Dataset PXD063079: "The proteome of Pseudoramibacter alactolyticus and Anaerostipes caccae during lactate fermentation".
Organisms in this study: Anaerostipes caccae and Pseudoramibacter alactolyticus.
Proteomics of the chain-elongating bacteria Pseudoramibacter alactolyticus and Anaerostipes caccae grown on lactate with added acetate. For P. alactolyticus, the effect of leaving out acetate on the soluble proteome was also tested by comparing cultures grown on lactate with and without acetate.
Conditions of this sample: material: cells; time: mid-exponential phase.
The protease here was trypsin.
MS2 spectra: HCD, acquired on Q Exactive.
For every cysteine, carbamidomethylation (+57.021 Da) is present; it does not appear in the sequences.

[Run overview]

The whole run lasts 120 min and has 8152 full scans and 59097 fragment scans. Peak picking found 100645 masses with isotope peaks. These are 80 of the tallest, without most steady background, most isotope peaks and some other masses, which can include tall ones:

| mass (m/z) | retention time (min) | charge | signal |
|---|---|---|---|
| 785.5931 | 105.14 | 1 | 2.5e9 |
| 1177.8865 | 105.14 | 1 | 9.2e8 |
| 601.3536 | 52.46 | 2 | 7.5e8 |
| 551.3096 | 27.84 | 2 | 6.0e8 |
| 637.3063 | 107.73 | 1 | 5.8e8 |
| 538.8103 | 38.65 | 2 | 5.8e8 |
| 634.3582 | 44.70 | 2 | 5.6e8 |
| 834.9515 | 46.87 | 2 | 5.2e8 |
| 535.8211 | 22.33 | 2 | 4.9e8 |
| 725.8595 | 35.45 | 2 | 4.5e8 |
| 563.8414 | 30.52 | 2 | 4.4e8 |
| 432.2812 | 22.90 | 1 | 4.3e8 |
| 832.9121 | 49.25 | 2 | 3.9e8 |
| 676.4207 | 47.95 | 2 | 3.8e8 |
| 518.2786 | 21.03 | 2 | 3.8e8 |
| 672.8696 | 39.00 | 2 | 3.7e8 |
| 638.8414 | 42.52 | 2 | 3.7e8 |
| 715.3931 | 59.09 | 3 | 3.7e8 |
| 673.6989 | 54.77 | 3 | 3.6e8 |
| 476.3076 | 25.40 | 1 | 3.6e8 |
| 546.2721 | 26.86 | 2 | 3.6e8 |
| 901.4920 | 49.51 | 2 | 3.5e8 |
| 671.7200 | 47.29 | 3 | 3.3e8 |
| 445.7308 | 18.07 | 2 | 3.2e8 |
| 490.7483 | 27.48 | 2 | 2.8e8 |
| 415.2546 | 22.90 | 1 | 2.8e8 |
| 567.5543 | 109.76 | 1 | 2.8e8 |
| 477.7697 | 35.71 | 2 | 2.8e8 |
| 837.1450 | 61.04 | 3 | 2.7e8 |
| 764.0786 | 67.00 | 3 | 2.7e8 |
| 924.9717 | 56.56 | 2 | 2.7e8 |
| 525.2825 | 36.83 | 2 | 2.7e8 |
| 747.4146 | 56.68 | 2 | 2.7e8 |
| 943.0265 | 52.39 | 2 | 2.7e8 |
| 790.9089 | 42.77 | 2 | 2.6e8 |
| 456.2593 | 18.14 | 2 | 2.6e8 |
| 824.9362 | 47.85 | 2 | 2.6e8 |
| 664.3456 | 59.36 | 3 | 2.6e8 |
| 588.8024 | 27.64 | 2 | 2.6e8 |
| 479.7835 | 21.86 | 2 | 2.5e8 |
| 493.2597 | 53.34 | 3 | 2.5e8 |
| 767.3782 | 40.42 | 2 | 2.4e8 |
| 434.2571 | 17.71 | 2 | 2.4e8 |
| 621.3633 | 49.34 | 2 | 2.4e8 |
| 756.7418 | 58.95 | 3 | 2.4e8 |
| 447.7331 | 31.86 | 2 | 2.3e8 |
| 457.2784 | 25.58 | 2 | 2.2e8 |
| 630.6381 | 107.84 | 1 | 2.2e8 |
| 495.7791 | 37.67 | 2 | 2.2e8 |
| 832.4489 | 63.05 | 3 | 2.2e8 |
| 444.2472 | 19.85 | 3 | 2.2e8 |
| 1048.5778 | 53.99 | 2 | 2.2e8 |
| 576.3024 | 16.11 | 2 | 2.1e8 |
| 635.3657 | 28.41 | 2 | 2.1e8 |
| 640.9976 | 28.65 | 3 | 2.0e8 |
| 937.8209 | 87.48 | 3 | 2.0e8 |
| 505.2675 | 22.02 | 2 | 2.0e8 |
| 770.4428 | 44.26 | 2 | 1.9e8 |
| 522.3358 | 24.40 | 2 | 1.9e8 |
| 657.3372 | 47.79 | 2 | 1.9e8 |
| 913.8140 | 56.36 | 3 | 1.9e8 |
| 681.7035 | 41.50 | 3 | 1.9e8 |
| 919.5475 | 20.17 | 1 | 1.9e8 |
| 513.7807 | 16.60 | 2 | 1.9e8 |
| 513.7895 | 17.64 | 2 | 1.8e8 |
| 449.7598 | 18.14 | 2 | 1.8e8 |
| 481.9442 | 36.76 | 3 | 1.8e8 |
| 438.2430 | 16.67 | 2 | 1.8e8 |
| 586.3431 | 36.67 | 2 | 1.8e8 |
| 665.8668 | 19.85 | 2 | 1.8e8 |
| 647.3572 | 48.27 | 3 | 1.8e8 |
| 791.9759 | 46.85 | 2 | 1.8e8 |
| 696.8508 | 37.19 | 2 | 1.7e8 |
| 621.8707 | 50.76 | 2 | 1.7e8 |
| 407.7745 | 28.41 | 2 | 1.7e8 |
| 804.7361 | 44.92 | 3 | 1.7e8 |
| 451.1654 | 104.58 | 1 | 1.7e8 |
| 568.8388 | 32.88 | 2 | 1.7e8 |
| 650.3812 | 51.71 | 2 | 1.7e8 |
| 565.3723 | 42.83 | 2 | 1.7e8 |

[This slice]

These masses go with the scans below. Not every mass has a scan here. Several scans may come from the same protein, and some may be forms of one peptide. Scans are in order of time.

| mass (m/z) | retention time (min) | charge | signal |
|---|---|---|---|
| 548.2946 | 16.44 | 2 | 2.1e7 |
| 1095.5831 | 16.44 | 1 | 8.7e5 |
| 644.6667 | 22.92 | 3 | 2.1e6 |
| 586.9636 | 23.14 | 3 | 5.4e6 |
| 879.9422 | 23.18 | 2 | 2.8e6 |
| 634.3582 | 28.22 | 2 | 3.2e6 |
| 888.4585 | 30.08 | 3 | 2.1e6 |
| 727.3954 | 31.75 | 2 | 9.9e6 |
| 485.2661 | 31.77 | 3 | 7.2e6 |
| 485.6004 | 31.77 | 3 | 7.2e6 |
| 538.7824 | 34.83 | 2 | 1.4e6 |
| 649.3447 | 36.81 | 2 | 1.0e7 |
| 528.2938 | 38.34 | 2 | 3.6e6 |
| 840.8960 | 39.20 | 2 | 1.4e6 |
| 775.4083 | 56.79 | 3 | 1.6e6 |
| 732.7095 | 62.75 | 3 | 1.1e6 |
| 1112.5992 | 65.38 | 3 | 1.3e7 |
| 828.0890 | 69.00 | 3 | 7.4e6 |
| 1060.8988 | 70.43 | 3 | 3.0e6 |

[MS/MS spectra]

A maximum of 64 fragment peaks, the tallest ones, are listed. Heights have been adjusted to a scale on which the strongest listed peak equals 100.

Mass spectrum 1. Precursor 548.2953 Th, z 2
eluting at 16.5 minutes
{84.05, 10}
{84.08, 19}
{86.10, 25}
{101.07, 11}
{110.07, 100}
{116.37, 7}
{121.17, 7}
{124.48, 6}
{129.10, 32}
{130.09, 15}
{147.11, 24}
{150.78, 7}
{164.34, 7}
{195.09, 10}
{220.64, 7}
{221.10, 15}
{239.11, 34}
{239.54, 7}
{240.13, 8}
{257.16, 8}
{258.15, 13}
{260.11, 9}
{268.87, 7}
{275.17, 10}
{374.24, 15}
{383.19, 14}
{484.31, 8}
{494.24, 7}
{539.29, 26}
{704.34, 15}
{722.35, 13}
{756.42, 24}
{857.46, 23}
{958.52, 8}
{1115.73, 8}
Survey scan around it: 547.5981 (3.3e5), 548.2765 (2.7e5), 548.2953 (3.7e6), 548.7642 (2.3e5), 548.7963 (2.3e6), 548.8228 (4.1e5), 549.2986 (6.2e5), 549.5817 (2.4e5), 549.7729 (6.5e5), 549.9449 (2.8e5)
Sequence: HTTPGLDVQK
Conf.: very strong, 99%
Protein: Glutamate synthase (NADPH), homotetrameric (gltA, B0MGB5, Anaerostipes caccae)
Interpreted peaks: 147.11 -> y1 | 275.17 -> y2 | 374.24 -> y3 | 756.42 -> y7 | 857.46 -> y8 | 958.52 -> y9 | 239.11 -> b2 | 494.24 -> b5 | 722.35 -> b7 | 129.10 -> y1-H2O | 130.09 -> y1-NH3 | 257.16 -> y2-H2O | 258.15 -> y2-NH3 | 221.10 -> b2-H2O | 704.34 -> b7-H2O | 539.29 -> p-H2O²⁺ | 383.19 -> PGLD internal | 84.05 -> Q-NH3 immonium | 84.08 -> K-NH3 immonium | 86.10 -> L/I immonium | 101.07 -> Q immonium | 110.07 -> H immonium

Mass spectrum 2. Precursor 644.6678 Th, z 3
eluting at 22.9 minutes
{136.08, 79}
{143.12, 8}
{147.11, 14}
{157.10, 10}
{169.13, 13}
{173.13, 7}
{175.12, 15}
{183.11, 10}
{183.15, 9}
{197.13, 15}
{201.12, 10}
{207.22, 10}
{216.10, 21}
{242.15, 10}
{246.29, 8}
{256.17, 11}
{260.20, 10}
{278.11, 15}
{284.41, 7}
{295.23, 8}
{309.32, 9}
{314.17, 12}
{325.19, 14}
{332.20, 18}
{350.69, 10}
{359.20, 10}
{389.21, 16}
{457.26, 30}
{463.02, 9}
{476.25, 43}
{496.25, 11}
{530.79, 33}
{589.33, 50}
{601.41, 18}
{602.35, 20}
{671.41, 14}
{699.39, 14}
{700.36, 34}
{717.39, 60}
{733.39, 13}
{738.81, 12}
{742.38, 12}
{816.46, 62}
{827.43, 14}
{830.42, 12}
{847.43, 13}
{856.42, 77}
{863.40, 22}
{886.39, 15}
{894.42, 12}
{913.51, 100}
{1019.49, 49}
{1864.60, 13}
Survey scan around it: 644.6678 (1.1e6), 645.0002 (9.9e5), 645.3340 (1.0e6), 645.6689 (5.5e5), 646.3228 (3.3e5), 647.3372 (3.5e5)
Sequence: VGVGDKADNYPVQLSGGQK
Conf.: very strong, 99%
Protein: ABC transporter, ATP-binding protein (ANACAC_03045, B0MHT3, Anaerostipes caccae)
Interpreted peaks: 147.11 -> y1 | 332.20 -> y3 | 389.21 -> y4 | 476.25 -> y5 | 589.33 -> y6 | 717.39 -> y7 | 359.20 -> y7²⁺ | 816.46 -> y8 | 913.51 -> y9 | 457.26 -> y9²⁺ | 157.10 -> b2 | 256.17 -> b3 | 314.17 -> b7²⁺ | 742.38 -> b8 | 856.42 -> b9 | 1019.49 -> b10 | 699.39 -> y7-H2O | 700.36 -> y7-NH3 | 350.69 -> y7-NH3²⁺ | 830.42 -> y16-NH3²⁺ | 169.13 -> PV-CO internal | 173.13 -> LS-CO internal | 183.11 -> LS-H2O internal | 197.13 -> PV internal | 201.12 -> LS internal | 242.15 -> QL internal | 278.11 -> NY internal | 325.19 -> PVQ internal | 136.08 -> Y immonium

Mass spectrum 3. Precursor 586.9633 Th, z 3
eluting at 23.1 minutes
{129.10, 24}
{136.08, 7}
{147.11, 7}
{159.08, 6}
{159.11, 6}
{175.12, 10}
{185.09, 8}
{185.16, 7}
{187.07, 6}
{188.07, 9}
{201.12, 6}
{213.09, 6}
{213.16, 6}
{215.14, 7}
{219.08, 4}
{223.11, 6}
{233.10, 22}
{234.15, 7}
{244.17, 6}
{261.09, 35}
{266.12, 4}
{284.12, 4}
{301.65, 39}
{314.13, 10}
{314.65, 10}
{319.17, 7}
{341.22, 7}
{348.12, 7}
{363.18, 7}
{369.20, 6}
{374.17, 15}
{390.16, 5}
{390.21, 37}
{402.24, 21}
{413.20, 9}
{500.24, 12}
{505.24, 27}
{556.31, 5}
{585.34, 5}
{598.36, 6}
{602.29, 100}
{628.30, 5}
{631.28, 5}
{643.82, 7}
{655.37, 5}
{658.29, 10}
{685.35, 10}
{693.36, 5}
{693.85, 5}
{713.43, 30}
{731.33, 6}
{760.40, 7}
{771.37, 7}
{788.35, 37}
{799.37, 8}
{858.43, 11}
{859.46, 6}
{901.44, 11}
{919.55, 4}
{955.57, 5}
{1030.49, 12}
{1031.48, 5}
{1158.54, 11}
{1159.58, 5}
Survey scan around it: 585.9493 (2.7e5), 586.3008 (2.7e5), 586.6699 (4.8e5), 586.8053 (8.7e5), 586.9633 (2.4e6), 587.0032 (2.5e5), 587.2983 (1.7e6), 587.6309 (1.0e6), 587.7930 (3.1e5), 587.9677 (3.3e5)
Sequence: MEIVKQELGEPDASGR
Conf.: very strong, 99%
Protein: Glutamate synthase (NADPH), homotetrameric (gltA, B0MGB5, Anaerostipes caccae)
Interpreted peaks: 175.12 -> y1 | 319.17 -> y3 | 390.21 -> y4 | 505.24 -> y5 | 602.29 -> y6 | 301.65 -> y6²⁺ | 731.33 -> y7 | 788.35 -> y8 | 901.44 -> y9 | 1158.54 -> y11 | 643.82 -> y12²⁺ | 693.36 -> y13²⁺ | 261.09 -> b2 | 374.17 -> b3 | 858.43 -> b7 | 233.10 -> a2 | 159.08 -> AS internal | 185.09 -> PD-CO internal | 185.16 -> IV-CO internal | 187.07 -> GE internal | 213.09 -> PD internal | 213.16 -> IV internal | 284.12 -> GEP internal

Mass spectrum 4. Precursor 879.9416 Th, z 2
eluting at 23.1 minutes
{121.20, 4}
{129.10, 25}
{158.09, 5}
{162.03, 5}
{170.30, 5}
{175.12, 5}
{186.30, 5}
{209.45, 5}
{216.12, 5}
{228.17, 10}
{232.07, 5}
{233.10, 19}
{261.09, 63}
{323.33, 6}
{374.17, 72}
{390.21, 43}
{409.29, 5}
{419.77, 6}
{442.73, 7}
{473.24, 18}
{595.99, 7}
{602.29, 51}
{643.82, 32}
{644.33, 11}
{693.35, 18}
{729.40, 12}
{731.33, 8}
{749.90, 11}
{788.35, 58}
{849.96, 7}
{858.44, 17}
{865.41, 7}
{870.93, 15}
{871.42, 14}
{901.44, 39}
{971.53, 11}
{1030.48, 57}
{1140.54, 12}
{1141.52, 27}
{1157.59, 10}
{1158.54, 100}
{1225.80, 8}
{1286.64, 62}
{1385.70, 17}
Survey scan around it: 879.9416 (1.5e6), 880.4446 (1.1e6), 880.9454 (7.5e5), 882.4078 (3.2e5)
The same neutral mass as scan 3, at another charge and at about the same time. Recurring here: scan 3's y4, y6, y7, y8, y9, y11, y12²⁺ and y13²⁺.
Sequence: MEIVKQELGEPDASGR
Conf.: very strong, 99%
Protein: Glutamate synthase (NADPH), homotetrameric (gltA, B0MGB5, Anaerostipes caccae)
Interpreted peaks: 175.12 -> y1 | 390.21 -> y4 | 602.29 -> y6 | 731.33 -> y7 | 788.35 -> y8 | 901.44 -> y9 | 1030.48 -> y10 | 1158.54 -> y11 | 1286.64 -> y12 | 643.82 -> y12²⁺ | 1385.70 -> y13 | 693.35 -> y13²⁺ | 749.90 -> y14²⁺ | 261.09 -> b2 | 374.17 -> b3 | 473.24 -> b4 | 729.40 -> b6 | 858.44 -> b7 | 971.53 -> b8 | 1157.59 -> b10 | 158.09 -> y1-NH3 | 1141.52 -> y11-NH3 | 233.10 -> a2 | 870.93 -> p-H2O²⁺ | 871.42 -> p-NH3²⁺ | 228.17 -> VK internal

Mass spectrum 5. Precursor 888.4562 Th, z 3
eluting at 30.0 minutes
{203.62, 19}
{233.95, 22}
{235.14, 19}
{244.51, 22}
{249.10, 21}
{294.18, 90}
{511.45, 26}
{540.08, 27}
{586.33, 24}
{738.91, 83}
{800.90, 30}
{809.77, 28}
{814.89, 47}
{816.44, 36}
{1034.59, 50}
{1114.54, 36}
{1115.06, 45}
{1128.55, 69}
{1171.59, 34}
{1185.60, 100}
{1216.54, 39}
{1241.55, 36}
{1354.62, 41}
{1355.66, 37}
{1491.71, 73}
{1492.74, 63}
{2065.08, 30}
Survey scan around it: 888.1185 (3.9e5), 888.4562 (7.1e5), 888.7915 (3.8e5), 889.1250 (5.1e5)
Sequence: SEEEAPARLEELHHAKEEGIIFK selected as M+1
Conf.: strong, 90%
Protein: Glutamate synthase (NADPH), homotetrameric (gltA, B0MGB5, Anaerostipes caccae)
Interpreted peaks: 294.18 -> y2 | 1034.59 -> y9 | 1241.55 -> b11 | 1491.71 -> b13 | 814.89 -> b14²⁺ | 1128.55 -> b20²⁺

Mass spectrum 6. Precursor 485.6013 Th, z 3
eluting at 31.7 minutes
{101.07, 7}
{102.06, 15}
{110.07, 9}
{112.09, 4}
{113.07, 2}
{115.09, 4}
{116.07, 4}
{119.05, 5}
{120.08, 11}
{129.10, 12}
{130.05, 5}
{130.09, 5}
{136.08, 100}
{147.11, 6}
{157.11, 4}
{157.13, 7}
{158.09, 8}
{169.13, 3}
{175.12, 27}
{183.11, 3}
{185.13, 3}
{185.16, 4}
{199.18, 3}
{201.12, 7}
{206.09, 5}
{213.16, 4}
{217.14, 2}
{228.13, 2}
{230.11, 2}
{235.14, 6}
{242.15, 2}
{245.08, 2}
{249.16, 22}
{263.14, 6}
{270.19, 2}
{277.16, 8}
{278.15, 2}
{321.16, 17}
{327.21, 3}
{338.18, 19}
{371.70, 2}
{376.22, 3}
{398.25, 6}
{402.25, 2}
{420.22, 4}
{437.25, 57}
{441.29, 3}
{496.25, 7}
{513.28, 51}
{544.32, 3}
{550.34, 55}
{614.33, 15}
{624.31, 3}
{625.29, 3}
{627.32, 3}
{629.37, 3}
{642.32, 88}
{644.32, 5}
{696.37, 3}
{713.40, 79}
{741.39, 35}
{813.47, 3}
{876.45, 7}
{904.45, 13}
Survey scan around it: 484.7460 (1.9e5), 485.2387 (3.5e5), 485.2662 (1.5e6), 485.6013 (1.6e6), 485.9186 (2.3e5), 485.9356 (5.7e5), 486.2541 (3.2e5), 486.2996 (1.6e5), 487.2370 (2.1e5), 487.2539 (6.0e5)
Sequence: RLGADEVYIVYR selected as M+1
Conf.: very strong, 99%
Protein: Glutamate synthase (NADPH), homotetrameric (gltA, B0MGB5, Anaerostipes caccae)
Interpreted peaks: 175.12 -> y1 | 338.18 -> y2 | 437.25 -> y3 | 550.34 -> y4 | 713.40 -> y5 | 270.19 -> b2 | 327.21 -> b3 | 398.25 -> b4 | 513.28 -> b5 | 642.32 -> b6 | 741.39 -> b7 | 904.45 -> b8 | 157.11 -> y1-H2O | 158.09 -> y1-NH3 | 321.16 -> y2-NH3 | 420.22 -> y3-NH3 | 696.37 -> y5-NH3 | 496.25 -> b5-NH3 | 624.31 -> b6-H2O | 614.33 -> a6 | 185.16 -> IV-CO internal | 213.16 -> IV internal | 235.14 -> VY-CO internal | 242.15 -> LGA internal | 245.08 -> DE internal | 249.16 -> YI-CO internal | 263.14 -> VY internal | 277.16 -> YI internal | 376.22 -> VYI internal | 102.06 -> E immonium | 112.09 -> R-NH3 immonium | 136.08 -> Y immonium

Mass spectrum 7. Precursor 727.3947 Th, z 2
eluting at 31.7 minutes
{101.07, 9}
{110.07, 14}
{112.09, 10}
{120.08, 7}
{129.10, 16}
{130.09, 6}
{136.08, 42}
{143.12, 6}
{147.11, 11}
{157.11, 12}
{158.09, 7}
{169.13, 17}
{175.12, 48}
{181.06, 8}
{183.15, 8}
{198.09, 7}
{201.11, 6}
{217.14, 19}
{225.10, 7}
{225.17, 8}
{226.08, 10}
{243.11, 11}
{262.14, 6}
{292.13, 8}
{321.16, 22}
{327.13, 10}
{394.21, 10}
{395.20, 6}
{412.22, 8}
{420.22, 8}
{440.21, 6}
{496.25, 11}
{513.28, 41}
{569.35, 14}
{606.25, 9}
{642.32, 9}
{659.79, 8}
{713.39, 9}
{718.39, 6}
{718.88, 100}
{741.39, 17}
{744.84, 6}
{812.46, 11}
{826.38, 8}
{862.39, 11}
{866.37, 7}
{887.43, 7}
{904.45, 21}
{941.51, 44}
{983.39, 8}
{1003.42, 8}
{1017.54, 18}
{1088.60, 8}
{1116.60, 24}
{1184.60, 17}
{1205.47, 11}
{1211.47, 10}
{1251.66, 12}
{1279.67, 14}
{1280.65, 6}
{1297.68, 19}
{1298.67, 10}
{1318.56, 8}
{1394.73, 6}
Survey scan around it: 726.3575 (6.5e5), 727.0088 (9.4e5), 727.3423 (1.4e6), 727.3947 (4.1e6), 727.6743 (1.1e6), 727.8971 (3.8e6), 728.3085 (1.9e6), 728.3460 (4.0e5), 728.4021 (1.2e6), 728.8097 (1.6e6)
Sequence: RLGADEVYIVYR
Conf.: very strong, 99%
Protein: Glutamate synthase (NADPH), homotetrameric (gltA, B0MGB5, Anaerostipes caccae)
Interpreted peaks: 175.12 -> y1 | 713.39 -> y5 | 812.46 -> y6 | 941.51 -> y7 | 1184.60 -> y10 | 1297.68 -> y11 | 513.28 -> b5 | 642.32 -> b6 | 741.39 -> b7 | 904.45 -> b8 | 1017.54 -> b9 | 1116.60 -> b10 | 1279.67 -> b11 | 157.11 -> y1-H2O | 158.09 -> y1-NH3 | 321.16 -> y2-NH3 | 420.22 -> y3-NH3 | 1280.65 -> y11-NH3 | 496.25 -> b5-NH3 | 887.43 -> b8-NH3 | 718.39 -> p-H2O²⁺ | 718.88 -> p-NH3²⁺ | 112.09 -> R-NH3 immonium | 136.08 -> Y immonium

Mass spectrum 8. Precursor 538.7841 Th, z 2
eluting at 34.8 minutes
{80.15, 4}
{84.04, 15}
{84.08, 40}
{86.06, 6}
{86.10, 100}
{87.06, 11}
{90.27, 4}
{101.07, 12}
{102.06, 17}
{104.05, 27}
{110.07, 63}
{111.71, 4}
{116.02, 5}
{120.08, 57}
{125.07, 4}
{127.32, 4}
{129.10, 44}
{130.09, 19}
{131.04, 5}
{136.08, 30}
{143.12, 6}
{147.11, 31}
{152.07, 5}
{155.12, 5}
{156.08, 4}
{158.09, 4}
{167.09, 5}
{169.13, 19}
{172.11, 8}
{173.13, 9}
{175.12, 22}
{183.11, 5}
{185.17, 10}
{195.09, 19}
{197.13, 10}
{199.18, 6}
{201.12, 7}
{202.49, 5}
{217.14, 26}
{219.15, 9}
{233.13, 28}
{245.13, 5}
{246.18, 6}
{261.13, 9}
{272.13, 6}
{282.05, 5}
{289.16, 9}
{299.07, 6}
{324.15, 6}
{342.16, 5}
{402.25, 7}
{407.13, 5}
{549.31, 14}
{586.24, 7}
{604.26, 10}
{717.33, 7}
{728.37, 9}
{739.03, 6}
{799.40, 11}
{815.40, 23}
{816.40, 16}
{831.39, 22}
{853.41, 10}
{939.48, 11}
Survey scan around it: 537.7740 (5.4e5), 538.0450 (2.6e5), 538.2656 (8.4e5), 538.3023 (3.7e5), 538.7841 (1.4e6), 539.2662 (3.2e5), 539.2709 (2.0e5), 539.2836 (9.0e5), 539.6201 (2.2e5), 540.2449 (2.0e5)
Sequence: HGFFDLNVK
Conf.: strong, 90%
Protein: Imidazoleglycerol-phosphate dehydratase (hisB, B0MDQ4, Anaerostipes caccae)
Interpreted peaks: 147.11 -> y1 | 246.18 -> y2 | 939.48 -> y8 | 195.09 -> b2 | 342.16 -> b3 | 604.26 -> b5 | 717.33 -> b6 | 831.39 -> b7 | 129.10 -> y1-H2O | 130.09 -> y1-NH3 | 324.15 -> b3-H2O | 586.24 -> b5-H2O | 167.09 -> a2 | 84.08 -> K-NH3 immonium | 86.10 -> L/I immonium | 87.06 -> N immonium | 110.07 -> H immonium | 120.08 -> F immonium

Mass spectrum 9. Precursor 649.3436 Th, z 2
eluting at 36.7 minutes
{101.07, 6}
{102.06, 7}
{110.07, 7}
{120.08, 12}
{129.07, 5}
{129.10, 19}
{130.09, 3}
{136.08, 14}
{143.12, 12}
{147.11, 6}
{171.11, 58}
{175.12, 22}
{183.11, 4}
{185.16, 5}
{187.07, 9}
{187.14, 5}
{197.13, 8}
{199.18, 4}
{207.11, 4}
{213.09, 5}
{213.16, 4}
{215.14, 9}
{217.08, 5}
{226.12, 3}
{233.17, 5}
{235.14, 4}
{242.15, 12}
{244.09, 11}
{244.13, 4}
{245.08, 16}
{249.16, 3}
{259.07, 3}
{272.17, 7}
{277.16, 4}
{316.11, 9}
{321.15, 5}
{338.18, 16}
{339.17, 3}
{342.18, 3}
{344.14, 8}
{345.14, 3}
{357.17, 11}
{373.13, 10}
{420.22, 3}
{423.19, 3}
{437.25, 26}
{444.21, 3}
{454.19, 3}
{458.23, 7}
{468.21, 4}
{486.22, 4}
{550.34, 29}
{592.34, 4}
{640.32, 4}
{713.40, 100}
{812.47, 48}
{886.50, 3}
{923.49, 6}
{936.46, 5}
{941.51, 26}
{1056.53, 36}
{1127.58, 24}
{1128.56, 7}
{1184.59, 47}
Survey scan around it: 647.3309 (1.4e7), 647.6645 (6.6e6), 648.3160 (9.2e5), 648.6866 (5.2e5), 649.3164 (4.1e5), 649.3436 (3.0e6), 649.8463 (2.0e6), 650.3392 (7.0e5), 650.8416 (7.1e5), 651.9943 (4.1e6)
Relative to scan 7, the neutral mass is about 156.10 Da lighter. Shared peaks include scan 7's y1, y5, y6, y7 and y10. Shifted by that mass: that scan's b5 to 357.17 (b4 here), b6 to 486.22 (b5 here).
Sequence: LGADEVYIVYR
Conf.: very strong, 99%
Protein: Glutamate synthase (NADPH), homotetrameric (gltA, B0MGB5, Anaerostipes caccae)
Interpreted peaks: 175.12 -> y1 | 338.18 -> y2 | 437.25 -> y3 | 550.34 -> y4 | 713.40 -> y5 | 812.47 -> y6 | 941.51 -> y7 | 1056.53 -> y8 | 1127.58 -> y9 | 1184.59 -> y10 | 171.11 -> b2 | 242.15 -> b3 | 357.17 -> b4 | 486.22 -> b5 | 321.15 -> y2-NH3 | 420.22 -> y3-NH3 | 923.49 -> y7-H2O | 339.17 -> b4-H2O | 468.21 -> b5-H2O | 143.12 -> a2 | 458.23 -> a5 | 101.07 -> GA-CO internal | 129.07 -> GA internal | 185.16 -> IV-CO internal | 187.07 -> AD internal | 213.16 -> IV internal | 217.08 -> DE-CO internal | 244.09 -> GAD internal | 245.08 -> DE internal | 249.16 -> YI-CO internal | 277.16 -> YI internal | 316.11 -> ADE internal | 344.14 -> DEV internal | 373.13 -> GADE internal | 102.06 -> E immonium | 136.08 -> Y immonium

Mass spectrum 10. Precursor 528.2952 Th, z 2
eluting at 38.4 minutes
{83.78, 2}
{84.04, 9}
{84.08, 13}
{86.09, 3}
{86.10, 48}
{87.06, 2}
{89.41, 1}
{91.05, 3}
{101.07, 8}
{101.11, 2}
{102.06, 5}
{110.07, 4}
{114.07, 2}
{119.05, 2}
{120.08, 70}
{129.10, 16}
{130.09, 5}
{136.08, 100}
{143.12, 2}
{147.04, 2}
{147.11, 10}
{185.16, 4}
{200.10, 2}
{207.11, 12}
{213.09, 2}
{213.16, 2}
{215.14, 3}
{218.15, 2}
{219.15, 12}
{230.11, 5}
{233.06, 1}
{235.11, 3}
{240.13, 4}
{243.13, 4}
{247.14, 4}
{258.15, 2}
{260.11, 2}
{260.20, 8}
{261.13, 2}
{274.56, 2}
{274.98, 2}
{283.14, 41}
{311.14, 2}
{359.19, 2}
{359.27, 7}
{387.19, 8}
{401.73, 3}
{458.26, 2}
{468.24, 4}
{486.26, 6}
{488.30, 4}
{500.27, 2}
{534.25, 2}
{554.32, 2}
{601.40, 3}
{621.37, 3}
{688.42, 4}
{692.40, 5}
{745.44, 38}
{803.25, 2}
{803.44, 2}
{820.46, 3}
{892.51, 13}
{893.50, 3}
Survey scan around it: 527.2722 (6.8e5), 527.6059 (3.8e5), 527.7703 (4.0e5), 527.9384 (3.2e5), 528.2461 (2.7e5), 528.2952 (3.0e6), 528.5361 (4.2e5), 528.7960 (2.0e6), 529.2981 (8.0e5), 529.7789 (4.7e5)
Sequence: YFGSLEVLK
Conf.: very strong, 99%
Protein: ABC transporter, ATP-binding protein (ANACAC_03045, B0MHT3, Anaerostipes caccae)
Interpreted peaks: 147.11 -> y1 | 260.20 -> y2 | 359.27 -> y3 | 601.40 -> y5 | 688.42 -> y6 | 745.44 -> y7 | 892.51 -> y8 | 311.14 -> b2 | 129.10 -> y1-H2O | 130.09 -> y1-NH3 | 283.14 -> a2 | 185.16 -> VL-CO internal | 213.16 -> VL internal | 215.14 -> LE-CO internal | 240.13 -> GSL-H2O internal | 243.13 -> LE internal | 258.15 -> GSL internal | 387.19 -> GSLE internal | 84.04 -> E-H2O immonium | 84.08 -> K-NH3 immonium | 86.10 -> L/I immonium | 101.11 -> K immonium | 102.06 -> E immonium | 120.08 -> F immonium | 136.08 -> Y immonium

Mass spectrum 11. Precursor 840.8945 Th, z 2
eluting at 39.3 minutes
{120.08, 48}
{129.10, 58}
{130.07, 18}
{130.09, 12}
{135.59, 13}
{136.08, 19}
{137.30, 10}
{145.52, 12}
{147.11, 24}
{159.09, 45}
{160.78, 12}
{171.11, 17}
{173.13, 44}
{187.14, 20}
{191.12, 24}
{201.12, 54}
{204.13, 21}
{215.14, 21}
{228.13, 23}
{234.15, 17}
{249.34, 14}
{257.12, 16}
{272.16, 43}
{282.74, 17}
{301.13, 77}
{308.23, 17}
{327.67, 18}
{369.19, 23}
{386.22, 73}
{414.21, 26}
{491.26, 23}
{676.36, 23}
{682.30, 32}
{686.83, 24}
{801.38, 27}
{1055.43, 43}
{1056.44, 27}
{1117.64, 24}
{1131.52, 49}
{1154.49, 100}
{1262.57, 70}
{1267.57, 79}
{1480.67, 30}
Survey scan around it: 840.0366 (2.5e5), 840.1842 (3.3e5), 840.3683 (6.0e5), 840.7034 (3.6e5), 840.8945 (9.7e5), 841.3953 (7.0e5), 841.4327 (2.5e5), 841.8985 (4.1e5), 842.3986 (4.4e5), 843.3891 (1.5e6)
Sequence: WGGIIVDEETMESSK
Conf.: very strong, 99%
Protein: Glutamate synthase (NADPH), homotetrameric (gltA, B0MGB5, Anaerostipes caccae)
Interpreted peaks: 147.11 -> y1 | 234.15 -> y2 | 682.30 -> y6 | 1055.43 -> y9 | 1154.49 -> y10 | 1267.57 -> y11 | 301.13 -> b3 | 414.21 -> b4 | 129.10 -> y1-H2O | 130.09 -> y1-NH3 | 386.22 -> a4 | 228.13 -> GGI internal | 159.09 -> W immonium

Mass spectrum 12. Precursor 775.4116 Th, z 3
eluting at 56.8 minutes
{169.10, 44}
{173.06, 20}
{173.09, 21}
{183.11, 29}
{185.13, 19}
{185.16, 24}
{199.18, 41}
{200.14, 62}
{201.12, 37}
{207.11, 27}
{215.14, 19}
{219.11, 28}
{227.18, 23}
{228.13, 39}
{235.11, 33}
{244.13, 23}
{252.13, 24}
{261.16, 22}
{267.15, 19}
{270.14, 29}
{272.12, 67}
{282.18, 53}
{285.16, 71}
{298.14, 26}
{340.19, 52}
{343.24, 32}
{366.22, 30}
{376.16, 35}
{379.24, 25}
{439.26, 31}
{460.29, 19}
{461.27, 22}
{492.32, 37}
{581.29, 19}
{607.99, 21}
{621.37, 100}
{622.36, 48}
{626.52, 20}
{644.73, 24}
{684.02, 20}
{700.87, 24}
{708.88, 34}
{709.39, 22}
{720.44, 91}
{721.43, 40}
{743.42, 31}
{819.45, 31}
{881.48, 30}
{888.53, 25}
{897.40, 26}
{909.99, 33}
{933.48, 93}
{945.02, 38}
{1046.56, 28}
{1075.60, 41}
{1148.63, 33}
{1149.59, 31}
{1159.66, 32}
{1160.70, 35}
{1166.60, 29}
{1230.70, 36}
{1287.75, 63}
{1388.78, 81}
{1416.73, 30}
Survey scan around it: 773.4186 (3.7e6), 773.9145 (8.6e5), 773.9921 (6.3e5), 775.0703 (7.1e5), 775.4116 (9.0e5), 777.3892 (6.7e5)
Sequence: DGVYAGGDTVTGAATVILAMGAGKK selected as M+1
Conf.: strong, 90%
Protein: Glutamate synthase (NADPH), homotetrameric (gltA, B0MGB5, Anaerostipes caccae)
Interpreted peaks: 460.29 -> y5 | 888.53 -> y9 | 1159.66 -> y12 | 1287.75 -> y14 | 1388.78 -> y15 | 945.02 -> y21²⁺ | 173.06 -> b2 | 272.12 -> b3 | 244.13 -> a3

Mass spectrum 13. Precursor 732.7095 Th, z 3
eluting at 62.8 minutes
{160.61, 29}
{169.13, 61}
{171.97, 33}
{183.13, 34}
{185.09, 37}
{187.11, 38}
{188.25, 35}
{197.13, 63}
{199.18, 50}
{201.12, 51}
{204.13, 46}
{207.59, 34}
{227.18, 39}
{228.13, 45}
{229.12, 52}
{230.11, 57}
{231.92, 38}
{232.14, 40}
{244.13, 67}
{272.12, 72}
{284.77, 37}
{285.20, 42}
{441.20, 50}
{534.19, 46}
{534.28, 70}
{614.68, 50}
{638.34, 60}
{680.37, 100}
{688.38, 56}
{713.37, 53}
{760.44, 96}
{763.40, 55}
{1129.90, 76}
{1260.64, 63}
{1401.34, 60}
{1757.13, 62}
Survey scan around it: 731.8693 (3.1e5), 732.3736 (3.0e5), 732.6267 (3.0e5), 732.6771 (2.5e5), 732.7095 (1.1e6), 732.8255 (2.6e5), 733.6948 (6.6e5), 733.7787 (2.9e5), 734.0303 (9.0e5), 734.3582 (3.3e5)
Sequence: DGVYAGGDTVTGAATVILAMGAGK selected as M+1
Conf.: weak, 60%
Protein: Glutamate synthase (NADPH), homotetrameric (gltA, B0MGB5, Anaerostipes caccae), if the peptide is right
Interpreted peaks: 204.13 -> y2 | 534.28 -> y6 | 760.44 -> y8 | 680.37 -> y15²⁺ | 272.12 -> b3 | 187.11 -> y2-NH3 | 244.13 -> a3 | 230.11 -> TGA internal

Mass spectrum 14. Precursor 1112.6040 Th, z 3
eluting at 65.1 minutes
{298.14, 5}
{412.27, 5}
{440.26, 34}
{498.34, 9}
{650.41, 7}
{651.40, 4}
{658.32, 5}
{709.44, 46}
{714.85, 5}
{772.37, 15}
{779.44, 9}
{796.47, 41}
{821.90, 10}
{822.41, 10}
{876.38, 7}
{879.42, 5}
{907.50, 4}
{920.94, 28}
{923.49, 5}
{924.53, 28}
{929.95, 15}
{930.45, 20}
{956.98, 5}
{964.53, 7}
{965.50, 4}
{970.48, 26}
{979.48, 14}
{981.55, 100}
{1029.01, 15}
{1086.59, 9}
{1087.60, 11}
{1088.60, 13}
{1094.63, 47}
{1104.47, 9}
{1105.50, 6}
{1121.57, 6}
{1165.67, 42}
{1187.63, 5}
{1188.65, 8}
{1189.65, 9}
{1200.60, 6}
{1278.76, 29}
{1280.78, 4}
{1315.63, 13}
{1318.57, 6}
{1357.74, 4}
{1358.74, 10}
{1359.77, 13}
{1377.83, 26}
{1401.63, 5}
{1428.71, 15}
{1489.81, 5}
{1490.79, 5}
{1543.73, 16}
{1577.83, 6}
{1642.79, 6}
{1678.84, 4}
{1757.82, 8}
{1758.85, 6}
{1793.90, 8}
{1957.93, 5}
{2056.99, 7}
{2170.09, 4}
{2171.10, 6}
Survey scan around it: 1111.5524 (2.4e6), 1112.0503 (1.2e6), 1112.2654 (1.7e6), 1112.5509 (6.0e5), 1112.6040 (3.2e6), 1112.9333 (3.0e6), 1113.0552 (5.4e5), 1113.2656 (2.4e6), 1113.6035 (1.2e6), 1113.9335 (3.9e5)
Sequence: RSPVPIEGSNYDIDVDTVVIAIGQSPNPLIR selected as M+1
Conf.: strong, 90%
Protein: Glutamate synthase (NADPH), homotetrameric (gltA, B0MGB5, Anaerostipes caccae)
Interpreted peaks: 498.34 -> y4 | 709.44 -> y6 | 796.47 -> y7 | 924.53 -> y8 | 981.55 -> y9 | 1094.63 -> y10 | 1165.67 -> y11 | 1278.76 -> y12 | 1377.83 -> y13 | 440.26 -> b4 | 779.44 -> b7 | 923.49 -> b9 | 1200.60 -> b11 | 1315.63 -> b12 | 658.32 -> b12²⁺ | 1428.71 -> b13 | 714.85 -> b13²⁺ | 1543.73 -> b14 | 772.37 -> b14²⁺ | 1642.79 -> b15 | 1757.82 -> b16 | 879.42 -> b16²⁺ | 929.95 -> b17²⁺ | 1957.93 -> b18 | 979.48 -> b18²⁺ | 1029.01 -> b19²⁺ | 2170.09 -> b20 | 907.50 -> y8-NH3 | 964.53 -> y9-NH3 | 920.94 -> b17-H2O²⁺ | 970.48 -> b18-H2O²⁺ | 412.27 -> a4 | 930.45 -> b17²⁺ M+1 | 2171.10 -> b20 M+1

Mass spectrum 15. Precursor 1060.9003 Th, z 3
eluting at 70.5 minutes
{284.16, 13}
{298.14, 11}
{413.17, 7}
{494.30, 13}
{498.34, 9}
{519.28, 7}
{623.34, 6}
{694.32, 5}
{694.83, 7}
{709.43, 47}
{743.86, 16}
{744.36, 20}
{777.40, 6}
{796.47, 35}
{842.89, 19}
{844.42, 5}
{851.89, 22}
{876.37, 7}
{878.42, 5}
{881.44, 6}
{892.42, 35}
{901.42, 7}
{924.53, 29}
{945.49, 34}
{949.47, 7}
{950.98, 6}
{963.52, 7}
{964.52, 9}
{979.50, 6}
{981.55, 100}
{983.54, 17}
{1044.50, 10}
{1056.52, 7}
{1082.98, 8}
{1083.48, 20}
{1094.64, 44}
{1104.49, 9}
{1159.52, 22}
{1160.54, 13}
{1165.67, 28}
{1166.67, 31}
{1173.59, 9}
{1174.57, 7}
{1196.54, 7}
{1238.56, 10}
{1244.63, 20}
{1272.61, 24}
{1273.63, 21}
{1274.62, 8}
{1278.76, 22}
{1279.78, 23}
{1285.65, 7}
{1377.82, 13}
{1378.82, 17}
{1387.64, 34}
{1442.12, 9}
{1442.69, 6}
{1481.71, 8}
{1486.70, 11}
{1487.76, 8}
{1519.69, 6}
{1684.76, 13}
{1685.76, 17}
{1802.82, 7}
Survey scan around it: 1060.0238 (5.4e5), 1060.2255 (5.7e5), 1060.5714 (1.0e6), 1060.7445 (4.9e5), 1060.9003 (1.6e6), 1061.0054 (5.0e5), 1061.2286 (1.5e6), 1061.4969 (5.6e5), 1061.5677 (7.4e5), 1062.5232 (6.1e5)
Sequence: SPVPIEGSNYDIDVDTVVIAIGQSPNPLIR selected as M+2
Conf.: very strong, 99%
Protein: Glutamate synthase (NADPH), homotetrameric (gltA, B0MGB5, Anaerostipes caccae)
Interpreted peaks: 498.34 -> y4 | 709.43 -> y6 | 796.47 -> y7 | 924.53 -> y8 | 981.55 -> y9 | 1094.64 -> y10 | 1165.67 -> y11 | 1278.76 -> y12 | 1377.82 -> y13 | 284.16 -> b3 | 494.30 -> b5 | 623.34 -> b6 | 881.44 -> b9 | 1044.50 -> b10 | 1159.52 -> b11 | 1272.61 -> b12 | 1387.64 -> b13 | 1486.70 -> b14 | 963.52 -> y9-H2O | 964.52 -> y9-NH3 | 1684.76 -> b16-H2O | 1685.76 -> b16-NH3 | 1166.67 -> y11 M+1 | 1279.78 -> y12 M+1 | 1378.82 -> y13 M+1

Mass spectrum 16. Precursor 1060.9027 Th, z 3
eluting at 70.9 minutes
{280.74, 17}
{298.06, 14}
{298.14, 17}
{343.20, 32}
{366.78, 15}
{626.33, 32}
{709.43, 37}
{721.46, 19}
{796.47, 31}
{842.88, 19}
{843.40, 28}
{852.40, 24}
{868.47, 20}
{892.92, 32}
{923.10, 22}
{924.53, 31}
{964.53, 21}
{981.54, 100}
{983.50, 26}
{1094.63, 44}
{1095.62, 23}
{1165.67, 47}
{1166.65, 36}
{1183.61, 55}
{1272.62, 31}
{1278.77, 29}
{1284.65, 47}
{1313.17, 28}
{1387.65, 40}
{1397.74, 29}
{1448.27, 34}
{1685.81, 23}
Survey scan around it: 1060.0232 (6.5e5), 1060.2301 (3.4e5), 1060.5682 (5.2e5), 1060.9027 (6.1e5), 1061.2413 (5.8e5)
Sequence: SPVPIEGSNYDIDVDTVVIAIGQSPNPLIR selected as M+2
Conf.: strong, 90%
Protein: Glutamate synthase (NADPH), homotetrameric (gltA, B0MGB5, Anaerostipes caccae)
Interpreted peaks: 709.43 -> y6 | 796.47 -> y7 | 924.53 -> y8 | 981.54 -> y9 | 1094.63 -> y10 | 1165.67 -> y11 | 1278.77 -> y12 | 1448.27 -> y27²⁺ | 1272.62 -> b12 | 1387.65 -> b13 | 964.53 -> y9-NH3

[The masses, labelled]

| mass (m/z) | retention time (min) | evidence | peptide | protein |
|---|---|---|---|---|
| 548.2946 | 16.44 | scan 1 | HTTPGLDVQK | gltA |
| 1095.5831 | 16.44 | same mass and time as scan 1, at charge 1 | HTTPGLDVQK | gltA |
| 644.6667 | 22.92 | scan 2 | VGVGDKADNYPVQLSGGQK | ABC transporter, ATP-binding protein (B0MHT3) |
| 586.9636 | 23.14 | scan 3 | MEIVKQELGEPDASGR | gltA |
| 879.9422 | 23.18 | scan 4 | MEIVKQELGEPDASGR | gltA |
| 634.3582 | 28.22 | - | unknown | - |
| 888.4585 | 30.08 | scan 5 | SEEEAPARLEELHHAKEEGIIFK selected as M+1 | gltA |
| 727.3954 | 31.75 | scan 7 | RLGADEVYIVYR | gltA |
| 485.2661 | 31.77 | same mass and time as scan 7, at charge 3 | RLGADEVYIVYR | gltA |
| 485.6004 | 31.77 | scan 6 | RLGADEVYIVYR selected as M+1 | gltA |
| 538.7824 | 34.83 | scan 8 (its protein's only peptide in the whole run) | HGFFDLNVK | hisB (rests on one peptide) |
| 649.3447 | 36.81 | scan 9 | LGADEVYIVYR | gltA |
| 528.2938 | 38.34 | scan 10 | YFGSLEVLK | ABC transporter, ATP-binding protein (B0MHT3) |
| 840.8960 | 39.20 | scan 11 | WGGIIVDEETMESSK | gltA |
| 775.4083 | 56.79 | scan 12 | DGVYAGGDTVTGAATVILAMGAGKK selected as M+1 | gltA |
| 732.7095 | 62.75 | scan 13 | DGVYAGGDTVTGAATVILAMGAGK selected as M+1 (uncertain) | gltA, if the peptide is right |
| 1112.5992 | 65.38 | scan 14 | RSPVPIEGSNYDIDVDTVVIAIGQSPNPLIR selected as M+1 | gltA |
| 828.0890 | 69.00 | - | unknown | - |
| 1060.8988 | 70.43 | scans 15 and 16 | SPVPIEGSNYDIDVDTVVIAIGQSPNPLIR selected as M+2 | gltA |

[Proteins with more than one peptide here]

- Scans 1, 3, 4, 5, 6, 7, 9, 11, 12, 14, 15 and 16: 9 peptides of Glutamate synthase (NADPH), homotetrameric (gltA, B0MGB5, Anaerostipes caccae). These scans cover residues 301-312, 314-336 and 355-451 of its 462 residues. Scan 13 may belong here too.
- Scans 2 and 10: 2 peptides of ABC transporter, ATP-binding protein (ANACAC_03045, B0MHT3, Anaerostipes caccae). These scans cover residues 10-18 and 124-142 of its 240 residues.